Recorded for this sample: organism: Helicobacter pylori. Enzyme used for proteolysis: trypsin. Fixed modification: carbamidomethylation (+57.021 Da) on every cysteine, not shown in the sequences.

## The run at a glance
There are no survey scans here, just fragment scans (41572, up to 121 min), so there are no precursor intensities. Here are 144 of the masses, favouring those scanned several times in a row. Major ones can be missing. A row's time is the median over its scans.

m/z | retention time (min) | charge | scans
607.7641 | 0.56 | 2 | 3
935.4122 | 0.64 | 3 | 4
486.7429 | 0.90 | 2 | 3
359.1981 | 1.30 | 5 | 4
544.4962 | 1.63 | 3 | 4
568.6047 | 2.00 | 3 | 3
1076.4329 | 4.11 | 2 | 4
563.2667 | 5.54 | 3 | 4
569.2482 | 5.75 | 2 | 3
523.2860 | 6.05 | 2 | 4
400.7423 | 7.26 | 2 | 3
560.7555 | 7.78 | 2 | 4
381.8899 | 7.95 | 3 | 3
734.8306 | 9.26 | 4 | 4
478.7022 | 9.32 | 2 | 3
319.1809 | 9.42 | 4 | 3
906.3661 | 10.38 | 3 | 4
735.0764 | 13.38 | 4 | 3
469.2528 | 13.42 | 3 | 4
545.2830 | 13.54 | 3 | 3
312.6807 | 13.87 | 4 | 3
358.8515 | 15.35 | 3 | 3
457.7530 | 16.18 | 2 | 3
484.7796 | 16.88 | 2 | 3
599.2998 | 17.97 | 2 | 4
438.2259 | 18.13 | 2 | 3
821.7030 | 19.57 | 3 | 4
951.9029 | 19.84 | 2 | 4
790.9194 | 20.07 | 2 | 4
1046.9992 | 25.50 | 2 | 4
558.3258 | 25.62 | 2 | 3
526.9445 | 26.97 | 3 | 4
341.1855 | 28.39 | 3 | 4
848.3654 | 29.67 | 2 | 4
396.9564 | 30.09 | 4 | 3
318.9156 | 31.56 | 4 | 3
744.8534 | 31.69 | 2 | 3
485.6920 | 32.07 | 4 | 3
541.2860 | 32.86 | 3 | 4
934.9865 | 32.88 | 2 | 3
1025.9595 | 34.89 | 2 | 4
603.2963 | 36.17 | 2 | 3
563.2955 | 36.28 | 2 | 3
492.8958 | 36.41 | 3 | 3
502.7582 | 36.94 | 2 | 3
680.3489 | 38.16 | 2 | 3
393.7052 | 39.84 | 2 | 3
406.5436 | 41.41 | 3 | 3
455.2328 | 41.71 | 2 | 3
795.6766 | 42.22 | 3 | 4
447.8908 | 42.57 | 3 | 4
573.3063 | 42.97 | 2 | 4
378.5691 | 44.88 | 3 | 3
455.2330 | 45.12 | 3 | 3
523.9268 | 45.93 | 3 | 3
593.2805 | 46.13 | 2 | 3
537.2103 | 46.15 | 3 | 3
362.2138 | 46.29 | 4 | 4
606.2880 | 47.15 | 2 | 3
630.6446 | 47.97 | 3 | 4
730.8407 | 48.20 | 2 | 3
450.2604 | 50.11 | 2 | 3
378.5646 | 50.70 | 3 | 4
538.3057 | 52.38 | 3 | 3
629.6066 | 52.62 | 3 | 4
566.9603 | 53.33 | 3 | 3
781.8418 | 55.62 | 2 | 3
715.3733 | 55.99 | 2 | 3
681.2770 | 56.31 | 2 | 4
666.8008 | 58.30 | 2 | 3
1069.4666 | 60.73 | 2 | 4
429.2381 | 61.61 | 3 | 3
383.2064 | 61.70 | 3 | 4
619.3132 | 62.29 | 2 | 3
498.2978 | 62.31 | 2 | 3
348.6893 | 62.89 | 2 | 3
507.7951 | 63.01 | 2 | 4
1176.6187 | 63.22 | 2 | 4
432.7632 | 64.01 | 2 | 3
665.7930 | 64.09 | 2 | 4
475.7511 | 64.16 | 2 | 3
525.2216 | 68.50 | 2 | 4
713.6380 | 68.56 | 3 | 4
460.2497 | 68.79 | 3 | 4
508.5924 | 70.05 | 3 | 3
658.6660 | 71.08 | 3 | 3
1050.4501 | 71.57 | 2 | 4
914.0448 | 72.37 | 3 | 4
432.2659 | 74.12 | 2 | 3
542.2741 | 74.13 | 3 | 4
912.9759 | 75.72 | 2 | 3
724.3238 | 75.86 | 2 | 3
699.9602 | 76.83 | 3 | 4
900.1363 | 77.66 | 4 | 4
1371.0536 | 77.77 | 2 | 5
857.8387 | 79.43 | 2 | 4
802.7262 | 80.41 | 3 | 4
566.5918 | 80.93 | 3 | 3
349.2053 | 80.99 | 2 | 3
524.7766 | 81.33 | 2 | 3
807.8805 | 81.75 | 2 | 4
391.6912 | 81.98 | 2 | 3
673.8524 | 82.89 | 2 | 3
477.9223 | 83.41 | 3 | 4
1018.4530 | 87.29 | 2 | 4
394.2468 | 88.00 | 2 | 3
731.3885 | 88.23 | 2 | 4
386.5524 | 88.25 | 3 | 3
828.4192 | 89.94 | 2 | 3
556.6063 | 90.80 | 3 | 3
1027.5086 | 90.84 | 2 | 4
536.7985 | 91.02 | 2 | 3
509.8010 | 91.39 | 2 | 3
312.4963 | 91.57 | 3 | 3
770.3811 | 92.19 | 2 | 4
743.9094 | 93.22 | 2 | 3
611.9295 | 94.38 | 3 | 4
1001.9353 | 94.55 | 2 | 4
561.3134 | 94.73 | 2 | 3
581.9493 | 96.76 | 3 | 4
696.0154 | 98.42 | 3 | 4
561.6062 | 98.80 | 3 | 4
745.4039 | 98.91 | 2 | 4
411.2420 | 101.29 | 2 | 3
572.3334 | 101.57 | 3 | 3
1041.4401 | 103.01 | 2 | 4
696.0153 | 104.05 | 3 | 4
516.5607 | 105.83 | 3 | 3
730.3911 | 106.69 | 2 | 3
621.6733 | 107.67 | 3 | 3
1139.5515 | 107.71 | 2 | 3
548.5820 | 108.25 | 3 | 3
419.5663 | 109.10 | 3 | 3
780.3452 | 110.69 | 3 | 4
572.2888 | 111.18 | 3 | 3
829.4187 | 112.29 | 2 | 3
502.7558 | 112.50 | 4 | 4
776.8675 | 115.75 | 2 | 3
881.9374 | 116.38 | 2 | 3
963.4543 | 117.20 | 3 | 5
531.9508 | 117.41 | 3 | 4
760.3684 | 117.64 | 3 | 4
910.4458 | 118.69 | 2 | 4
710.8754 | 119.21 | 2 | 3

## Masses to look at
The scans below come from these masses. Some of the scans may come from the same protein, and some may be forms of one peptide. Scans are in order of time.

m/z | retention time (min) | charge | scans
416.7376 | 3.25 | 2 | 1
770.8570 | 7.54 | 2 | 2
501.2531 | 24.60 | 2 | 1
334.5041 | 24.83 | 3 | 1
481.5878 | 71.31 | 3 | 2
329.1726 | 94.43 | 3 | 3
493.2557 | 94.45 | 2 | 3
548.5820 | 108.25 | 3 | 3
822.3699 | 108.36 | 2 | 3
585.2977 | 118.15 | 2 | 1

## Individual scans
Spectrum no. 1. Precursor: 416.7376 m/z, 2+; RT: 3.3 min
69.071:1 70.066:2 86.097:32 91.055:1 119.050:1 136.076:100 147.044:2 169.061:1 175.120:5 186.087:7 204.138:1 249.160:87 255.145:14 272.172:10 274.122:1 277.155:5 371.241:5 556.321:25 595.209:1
Peak assignments:
175.120 → y1
272.172 → y2
371.241 → y3
556.321 → y5
277.155 → b2
255.145 → y2-NH3
249.160 → a2
186.087 → GQ internal
70.066 → immonium P
86.097 → immonium L/I
136.076 → immonium Y
Peptide matches: {"YIGQVPR": "95%"}
Source protein: Nickel-dependent hydrogenase large subunit (F7218_07490, A0A7K1P1Y1)

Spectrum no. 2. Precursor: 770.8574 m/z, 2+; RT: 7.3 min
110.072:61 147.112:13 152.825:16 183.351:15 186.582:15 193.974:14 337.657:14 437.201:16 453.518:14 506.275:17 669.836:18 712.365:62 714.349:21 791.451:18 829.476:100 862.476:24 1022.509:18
Peak assignments:
147.112 → y1
791.451 → y6
862.476 → y7
1022.509 → y8
669.836 → y11²⁺
Peptide matches: {"SDQSTCAPYRIDK": "90%"}
Source protein: Nickel-dependent hydrogenase large subunit (F7218_07490, A0A7K1P1Y1)

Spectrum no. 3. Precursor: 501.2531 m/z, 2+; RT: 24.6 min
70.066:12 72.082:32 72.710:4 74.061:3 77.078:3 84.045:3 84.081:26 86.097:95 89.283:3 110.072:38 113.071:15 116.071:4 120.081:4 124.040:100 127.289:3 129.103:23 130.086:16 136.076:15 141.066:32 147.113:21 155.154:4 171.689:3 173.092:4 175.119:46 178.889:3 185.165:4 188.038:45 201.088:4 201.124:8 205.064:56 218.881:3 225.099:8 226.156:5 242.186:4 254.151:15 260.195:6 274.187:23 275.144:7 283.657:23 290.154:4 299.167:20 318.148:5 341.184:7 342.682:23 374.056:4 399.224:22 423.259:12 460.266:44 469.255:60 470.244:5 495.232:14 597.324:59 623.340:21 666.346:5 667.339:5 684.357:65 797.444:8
Peak assignments:
175.119 → y1
274.187 → y2
460.266 → y3
597.324 → y4
299.167 → y4²⁺
684.357 → y5
342.682 → y5²⁺
797.444 → y6
399.224 → y6²⁺
205.064 → b2
318.148 → b3
666.346 → y5-H2O
141.066 → b2-CH4SO
254.151 → b3-CH4SO
341.184 → b4-CH4SO
290.154 → a3
469.255 → prec-CH4SO²⁺
201.124 → LS internal
225.099 → SH internal
72.082 → immonium V
86.097 → immonium L/I
110.072 → immonium H
Peptide matches: {"GM[Oxidation]LSHWVR": "99%"}
Source protein: Nickel-dependent hydrogenase large subunit (F7218_07490, A0A7K1P1Y1)

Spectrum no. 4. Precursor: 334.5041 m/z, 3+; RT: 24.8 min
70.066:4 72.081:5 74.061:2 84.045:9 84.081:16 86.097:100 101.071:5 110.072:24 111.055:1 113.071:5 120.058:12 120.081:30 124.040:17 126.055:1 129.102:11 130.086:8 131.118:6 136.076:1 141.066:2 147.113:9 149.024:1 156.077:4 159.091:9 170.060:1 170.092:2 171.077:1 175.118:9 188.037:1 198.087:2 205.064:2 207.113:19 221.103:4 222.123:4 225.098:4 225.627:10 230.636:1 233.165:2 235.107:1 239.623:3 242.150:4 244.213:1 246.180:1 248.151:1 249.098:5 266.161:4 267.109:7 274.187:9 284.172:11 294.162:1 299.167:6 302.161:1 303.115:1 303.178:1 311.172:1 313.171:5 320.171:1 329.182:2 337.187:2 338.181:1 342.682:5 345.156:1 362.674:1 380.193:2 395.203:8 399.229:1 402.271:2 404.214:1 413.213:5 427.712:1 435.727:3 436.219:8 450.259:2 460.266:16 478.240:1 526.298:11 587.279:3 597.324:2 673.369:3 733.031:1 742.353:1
The same neutral mass as scan 3, at another charge and at about the same time. Recurring here: scan 3's b2, y1, y2, y3, y4, y4²⁺ and y5²⁺.
Peak assignments:
175.118 → y1
274.187 → y2
460.266 → y3
230.636 → y3²⁺
597.324 → y4
299.167 → y4²⁺
342.682 → y5²⁺
205.064 → b2
222.123 → y3-NH3²⁺
141.066 → b2-CH4SO
478.240 → b5-CH4SO
313.171 → prec-CH4SO³⁺
320.171 → LSH-H2O internal
338.181 → LSH internal
72.081 → immonium V
86.097 → immonium L/I
110.072 → immonium H
159.091 → immonium W
Peptide matches: {"GM[Oxidation]LSHWVR": "99%"}
Source protein: Nickel-dependent hydrogenase large subunit (F7218_07490, A0A7K1P1Y1)

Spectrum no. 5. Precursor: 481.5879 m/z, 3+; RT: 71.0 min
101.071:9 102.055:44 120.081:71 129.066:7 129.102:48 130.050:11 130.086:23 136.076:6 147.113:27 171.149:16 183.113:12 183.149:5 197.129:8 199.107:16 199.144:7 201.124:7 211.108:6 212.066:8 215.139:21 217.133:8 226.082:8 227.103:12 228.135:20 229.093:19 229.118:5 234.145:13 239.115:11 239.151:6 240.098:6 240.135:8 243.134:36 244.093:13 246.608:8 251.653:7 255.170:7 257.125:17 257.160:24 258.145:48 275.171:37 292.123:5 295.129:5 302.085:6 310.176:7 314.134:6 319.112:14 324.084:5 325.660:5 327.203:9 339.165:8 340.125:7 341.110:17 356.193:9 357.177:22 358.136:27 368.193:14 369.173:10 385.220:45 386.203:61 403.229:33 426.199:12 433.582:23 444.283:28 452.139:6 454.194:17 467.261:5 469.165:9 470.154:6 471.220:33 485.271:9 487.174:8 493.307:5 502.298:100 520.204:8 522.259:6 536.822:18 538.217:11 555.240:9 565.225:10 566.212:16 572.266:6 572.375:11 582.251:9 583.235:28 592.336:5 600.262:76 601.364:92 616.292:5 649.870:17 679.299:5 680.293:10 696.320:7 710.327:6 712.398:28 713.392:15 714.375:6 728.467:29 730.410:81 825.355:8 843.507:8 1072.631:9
Peak assignments:
147.113 → y1
275.171 → y2
403.229 → y3
502.298 → y4
251.653 → y4²⁺
601.364 → y5
730.410 → y6
243.134 → b2
357.177 → b3
471.220 → b4
600.262 → b5
129.102 → y1-H2O
130.086 → y1-NH3
257.160 → y2-H2O
258.145 → y2-NH3
385.220 → y3-H2O
386.203 → y3-NH3
485.271 → y4-NH3
712.398 → y6-H2O
339.165 → b3-H2O
454.194 → b4-NH3
582.251 → b5-H2O
583.235 → b5-NH3
696.320 → b6-NH3
825.355 → b7-NH3
215.139 → a2
572.266 → a5
171.149 → VV-CO internal
199.144 → VV internal
201.124 → EV-CO internal
211.108 → EV-H2O internal
226.082 → EN-H2O internal
228.135 → VQ internal
229.093 → NN internal
229.118 → EV internal
244.093 → EN internal
257.125 → QQ internal
327.203 → VVQ internal
340.125 → ENN-H2O internal
356.193 → VQQ internal
358.136 → ENN internal
487.174 → ENNE internal
101.071 → immonium Q
102.055 → immonium E
Peptide matches: {"LENNELEVVQQK": "99%"}
Source protein: ATP F0F1 synthase subunit delta (DD751_05700, A0A496H3X2)

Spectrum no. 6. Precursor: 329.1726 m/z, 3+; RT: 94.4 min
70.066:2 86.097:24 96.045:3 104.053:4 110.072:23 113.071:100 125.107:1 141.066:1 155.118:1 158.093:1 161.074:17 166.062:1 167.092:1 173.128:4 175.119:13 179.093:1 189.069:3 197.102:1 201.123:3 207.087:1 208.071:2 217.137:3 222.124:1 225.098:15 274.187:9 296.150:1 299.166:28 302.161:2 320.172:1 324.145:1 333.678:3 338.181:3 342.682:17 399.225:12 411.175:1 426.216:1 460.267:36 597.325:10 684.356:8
Compared with scan 4, this peptide measures about 15.99 Da lighter. Shared peaks include that scan's y1, y2, y3, y4, y4²⁺ and y5²⁺. Shifted by that mass: that scan's b2 to 189.069.
Peak assignments:
175.119 → y1
274.187 → y2
460.267 → y3
597.325 → y4
299.166 → y4²⁺
684.356 → y5
342.682 → y5²⁺
399.225 → y6²⁺
189.069 → b2
158.093 → y1-NH3
222.124 → y3-NH3²⁺
333.678 → y5-H2O²⁺
161.074 → a2
173.128 → LS-CO internal
197.102 → SH-CO internal
201.123 → LS internal
207.087 → SH-H2O internal
225.098 → SH internal
296.150 → HW-CO internal
320.172 → LSH-H2O internal
324.145 → HW internal
338.181 → LSH internal
411.175 → SHW internal
86.097 → immonium L/I
104.053 → immonium M
110.072 → immonium H
Peptide matches: {"GMLSHWVR": "99%"}
Source protein: Nickel-dependent hydrogenase large subunit (F7218_07490, A0A7K1P1Y1)

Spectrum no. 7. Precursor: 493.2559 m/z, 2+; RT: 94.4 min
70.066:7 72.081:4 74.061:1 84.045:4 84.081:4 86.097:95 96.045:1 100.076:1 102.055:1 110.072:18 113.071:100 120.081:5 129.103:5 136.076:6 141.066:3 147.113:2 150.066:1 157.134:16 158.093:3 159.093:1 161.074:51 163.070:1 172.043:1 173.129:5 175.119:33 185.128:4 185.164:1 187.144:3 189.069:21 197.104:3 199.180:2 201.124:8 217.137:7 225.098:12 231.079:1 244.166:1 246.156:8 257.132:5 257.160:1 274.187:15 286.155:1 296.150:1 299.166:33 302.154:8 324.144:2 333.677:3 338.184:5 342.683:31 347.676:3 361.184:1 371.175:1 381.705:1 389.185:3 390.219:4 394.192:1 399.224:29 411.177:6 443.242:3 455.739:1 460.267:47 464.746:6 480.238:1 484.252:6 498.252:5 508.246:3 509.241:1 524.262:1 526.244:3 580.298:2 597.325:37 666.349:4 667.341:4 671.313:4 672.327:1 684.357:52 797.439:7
The same neutral mass as scan 6, at another charge and at about the same time. Recurring here: scan 6's y1, y2, y3, y4, y4²⁺, y5, y5²⁺ and y6²⁺.
Peak assignments:
175.119 → y1
274.187 → y2
460.267 → y3
597.325 → y4
299.166 → y4²⁺
684.357 → y5
342.683 → y5²⁺
797.439 → y6
399.224 → y6²⁺
464.746 → y7²⁺
189.069 → b2
302.154 → b3
389.185 → b4
526.244 → b5
158.093 → y1-NH3
257.160 → y2-NH3
443.242 → y3-NH3
580.298 → y4-NH3
666.349 → y5-H2O
333.677 → y5-H2O²⁺
390.219 → y6-H2O²⁺
455.739 → y7-H2O²⁺
371.175 → b4-H2O
161.074 → a2
498.252 → a5
484.252 → prec-H2O²⁺
173.129 → LS-CO internal
197.104 → SH-CO internal
201.124 → LS internal
225.098 → SH internal
286.155 → WV internal
296.150 → HW-CO internal
324.144 → HW internal
338.184 → LSH internal
411.177 → SHW internal
524.262 → LSHW internal
72.081 → immonium V
86.097 → immonium L/I
110.072 → immonium H
159.093 → immonium W
Peptide matches: {"GMLSHWVR": "99%"}
Source protein: Nickel-dependent hydrogenase large subunit (F7218_07490, A0A7K1P1Y1)

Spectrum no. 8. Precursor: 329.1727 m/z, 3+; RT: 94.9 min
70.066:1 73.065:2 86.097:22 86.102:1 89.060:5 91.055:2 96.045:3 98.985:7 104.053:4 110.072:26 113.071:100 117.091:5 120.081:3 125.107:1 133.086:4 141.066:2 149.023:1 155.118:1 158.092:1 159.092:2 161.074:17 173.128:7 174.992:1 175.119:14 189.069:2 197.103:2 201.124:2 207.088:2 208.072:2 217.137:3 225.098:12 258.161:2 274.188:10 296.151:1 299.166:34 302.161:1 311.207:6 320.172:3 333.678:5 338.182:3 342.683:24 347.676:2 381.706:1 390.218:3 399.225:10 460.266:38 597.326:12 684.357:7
Same precursor as scan 6. The peaks in common include that scan's y1, y2, y3, y4, y4²⁺, y5, y5²⁺ and y6²⁺.
Peak assignments:
175.119 → y1
274.188 → y2
460.266 → y3
597.326 → y4
299.166 → y4²⁺
684.357 → y5
342.683 → y5²⁺
399.225 → y6²⁺
189.069 → b2
158.092 → y1-NH3
333.678 → y5-H2O²⁺
390.218 → y6-H2O²⁺
161.074 → a2
173.128 → LS-CO internal
197.103 → SH-CO internal
201.124 → LS internal
207.088 → SH-H2O internal
225.098 → SH internal
320.172 → LSH-H2O internal
338.182 → LSH internal
86.097 → immonium L/I
104.053 → immonium M
110.072 → immonium H
159.092 → immonium W
Peptide matches: {"GMLSHWVR": "99%"}
Source protein: Nickel-dependent hydrogenase large subunit (F7218_07490, A0A7K1P1Y1)

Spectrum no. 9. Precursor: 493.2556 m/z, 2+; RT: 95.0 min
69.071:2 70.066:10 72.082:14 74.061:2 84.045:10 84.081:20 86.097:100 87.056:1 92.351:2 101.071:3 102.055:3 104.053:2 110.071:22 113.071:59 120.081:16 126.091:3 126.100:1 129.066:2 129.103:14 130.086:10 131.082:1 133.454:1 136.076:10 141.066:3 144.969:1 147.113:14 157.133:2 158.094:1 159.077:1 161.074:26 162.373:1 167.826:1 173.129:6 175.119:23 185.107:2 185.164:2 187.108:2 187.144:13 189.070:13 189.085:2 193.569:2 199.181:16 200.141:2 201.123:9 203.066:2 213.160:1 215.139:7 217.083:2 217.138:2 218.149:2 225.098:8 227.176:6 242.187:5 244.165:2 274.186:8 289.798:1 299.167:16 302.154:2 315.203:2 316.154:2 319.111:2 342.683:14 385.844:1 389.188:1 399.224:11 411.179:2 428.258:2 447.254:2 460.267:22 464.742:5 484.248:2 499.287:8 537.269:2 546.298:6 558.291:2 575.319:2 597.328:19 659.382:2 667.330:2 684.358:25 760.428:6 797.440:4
Same neutral mass as scan 8, in a different charge state and at about the same time. The peaks in common include scan 8's y1, y2, y3, y4, y4²⁺, y5, y5²⁺ and y6²⁺.
Peak assignments:
175.119 → y1
274.186 → y2
460.267 → y3
597.328 → y4
299.167 → y4²⁺
684.358 → y5
342.683 → y5²⁺
797.440 → y6
399.224 → y6²⁺
464.742 → y7²⁺
189.070 → b2
302.154 → b3
389.188 → b4
158.094 → y1-NH3
667.330 → y5-NH3
161.074 → a2
484.248 → prec-H2O²⁺
173.129 → LS-CO internal
201.123 → LS internal
225.098 → SH internal
411.179 → SHW internal
72.082 → immonium V
86.097 → immonium L/I
104.053 → immonium M
110.071 → immonium H
Peptide matches: {"GMLSHWVR": "99%"}
Source protein: Nickel-dependent hydrogenase large subunit (F7218_07490, A0A7K1P1Y1)

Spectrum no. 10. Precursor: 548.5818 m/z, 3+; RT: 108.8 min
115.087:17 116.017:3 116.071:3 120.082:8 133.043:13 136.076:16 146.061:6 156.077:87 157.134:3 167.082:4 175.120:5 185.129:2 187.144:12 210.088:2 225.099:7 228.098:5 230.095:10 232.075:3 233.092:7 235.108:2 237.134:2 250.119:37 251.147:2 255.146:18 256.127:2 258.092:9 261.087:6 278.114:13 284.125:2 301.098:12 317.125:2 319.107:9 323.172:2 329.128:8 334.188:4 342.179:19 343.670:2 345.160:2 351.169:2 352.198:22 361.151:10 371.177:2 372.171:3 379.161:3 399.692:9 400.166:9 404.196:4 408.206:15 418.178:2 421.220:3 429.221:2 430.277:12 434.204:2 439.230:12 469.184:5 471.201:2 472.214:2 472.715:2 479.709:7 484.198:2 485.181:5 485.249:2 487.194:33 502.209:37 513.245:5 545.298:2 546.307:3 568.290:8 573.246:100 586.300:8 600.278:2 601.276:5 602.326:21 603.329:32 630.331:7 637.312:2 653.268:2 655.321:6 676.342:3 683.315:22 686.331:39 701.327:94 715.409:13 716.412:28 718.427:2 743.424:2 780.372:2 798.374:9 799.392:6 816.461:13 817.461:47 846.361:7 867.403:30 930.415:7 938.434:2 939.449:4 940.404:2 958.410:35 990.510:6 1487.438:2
Peak assignments:
156.077 → y1
255.146 → y2
342.179 → y3
502.209 → y4
573.246 → y5
686.331 → y6
343.670 → y6²⁺
846.361 → y7
472.214 → y8²⁺
352.198 → b3
439.230 → b4
586.300 → b5
701.327 → b6
351.169 → b6²⁺
798.374 → b7
399.692 → b7²⁺
958.410 → b8
479.709 → b8²⁺
237.134 → y2-H2O
484.198 → y4-H2O
334.188 → b3-H2O
421.220 → b4-H2O
568.290 → b5-H2O
683.315 → b6-H2O
780.372 → b7-H2O
940.404 → b8-H2O
187.144 → a2
930.415 → a8
157.134 → IA-CO internal
185.129 → IA internal
225.099 → HS internal
230.095 → PC-CO internal
232.075 → AC internal
235.108 → SF internal
258.092 → PC internal
301.098 → ACS-H2O internal
319.107 → ACS internal
345.160 → CIA internal
371.177 → PCI internal
418.178 → ACSV internal
485.249 → IHSF internal
487.194 → HSFD internal
120.082 → immonium F
133.043 → immonium C(cam)
472.715 → y8²⁺ iso1
Peptide matches: {"TIHSFDPCIACSVH": "99%"}
Source protein: Nickel-dependent hydrogenase large subunit (F7218_07490, A0A7K1P1Y1)

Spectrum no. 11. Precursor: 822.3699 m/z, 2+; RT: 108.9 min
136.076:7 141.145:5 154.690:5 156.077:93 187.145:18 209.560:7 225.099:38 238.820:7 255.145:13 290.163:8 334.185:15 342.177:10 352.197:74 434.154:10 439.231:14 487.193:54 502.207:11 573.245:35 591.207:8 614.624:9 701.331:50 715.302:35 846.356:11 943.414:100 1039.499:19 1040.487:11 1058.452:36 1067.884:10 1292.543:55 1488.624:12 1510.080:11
Same neutral mass as scan 10, at another charge and at about the same time. The peaks in common include that scan's b4, b6, y1, y2, y3, y4, y5 and y7.
Peak assignments:
156.077 → y1
255.145 → y2
342.177 → y3
502.207 → y4
573.245 → y5
846.356 → y7
943.414 → y8
1292.543 → y11
715.302 → y12²⁺
352.197 → b3
439.231 → b4
701.331 → b6
334.185 → b3-H2O
187.145 → a2
225.099 → HS internal
487.193 → HSFD internal
Peptide matches: {"TIHSFDPCIACSVH": "99%"}
Source protein: Nickel-dependent hydrogenase large subunit (F7218_07490, A0A7K1P1Y1)

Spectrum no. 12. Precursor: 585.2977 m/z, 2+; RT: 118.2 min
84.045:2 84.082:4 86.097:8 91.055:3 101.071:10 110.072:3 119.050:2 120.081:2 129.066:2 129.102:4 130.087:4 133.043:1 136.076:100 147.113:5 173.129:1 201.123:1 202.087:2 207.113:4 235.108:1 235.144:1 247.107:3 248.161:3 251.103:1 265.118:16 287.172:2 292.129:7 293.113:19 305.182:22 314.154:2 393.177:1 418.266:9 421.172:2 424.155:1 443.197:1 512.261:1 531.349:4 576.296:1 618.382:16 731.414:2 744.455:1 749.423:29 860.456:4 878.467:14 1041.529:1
Peak assignments:
147.113 → y1
248.161 → y2
305.182 → y3
418.266 → y4
531.349 → y5
618.382 → y6
749.423 → y7
878.467 → y8
1041.529 → y9
129.066 → b2
292.129 → b3
421.172 → b4
129.102 → y1-H2O
130.087 → y1-NH3
287.172 → y3-H2O
731.414 → y7-H2O
860.456 → y8-H2O
512.261 → y9-H2O²⁺
101.071 → a2
393.177 → a4
576.296 → prec-H2O²⁺
173.129 → SL-CO internal
201.123 → SL internal
207.113 → AY-CO internal
235.108 → AY internal
265.118 → YE-CO internal
293.113 → YE internal
424.155 → YEM internal
84.045 → immonium E-H2O
84.082 → immonium K-NH3
86.097 → immonium L/I
136.076 → immonium Y
Peptide matches: {"GAYEMSLIGTK": "99%"}
Source protein: Nickel-dependent hydrogenase large subunit (F7218_07490, A0A7K1P1Y1)

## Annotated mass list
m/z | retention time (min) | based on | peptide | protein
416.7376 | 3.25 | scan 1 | YIGQVPR | Nickel-dependent hydrogenase large subunit (A0A7K1P1Y1)
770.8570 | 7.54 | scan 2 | SDQSTCAPYRIDK | Nickel-dependent hydrogenase large subunit (A0A7K1P1Y1)
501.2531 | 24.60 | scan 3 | GM[Oxidation]LSHWVR | Nickel-dependent hydrogenase large subunit (A0A7K1P1Y1)
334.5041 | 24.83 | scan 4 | GM[Oxidation]LSHWVR | Nickel-dependent hydrogenase large subunit (A0A7K1P1Y1)
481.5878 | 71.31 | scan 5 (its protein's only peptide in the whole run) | LENNELEVVQQK | ATP F0F1 synthase subunit delta (A0A496H3X2) (rests on one peptide)
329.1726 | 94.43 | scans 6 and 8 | GMLSHWVR | Nickel-dependent hydrogenase large subunit (A0A7K1P1Y1)
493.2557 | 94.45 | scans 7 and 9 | GMLSHWVR | Nickel-dependent hydrogenase large subunit (A0A7K1P1Y1)
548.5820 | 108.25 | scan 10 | TIHSFDPCIACSVH | Nickel-dependent hydrogenase large subunit (A0A7K1P1Y1)
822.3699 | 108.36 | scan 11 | TIHSFDPCIACSVH | Nickel-dependent hydrogenase large subunit (A0A7K1P1Y1)
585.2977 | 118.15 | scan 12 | GAYEMSLIGTK | Nickel-dependent hydrogenase large subunit (A0A7K1P1Y1)

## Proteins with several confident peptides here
- Scans 1, 2, 3, 4, 6, 7, 8, 9, 10, 11 and 12: 5 peptides of Nickel-dependent hydrogenase large subunit (F7218_07490, A0A7K1P1Y1). These scans cover residues 458-470, 478-492, 521-531 and 544-557 of its 578 residues.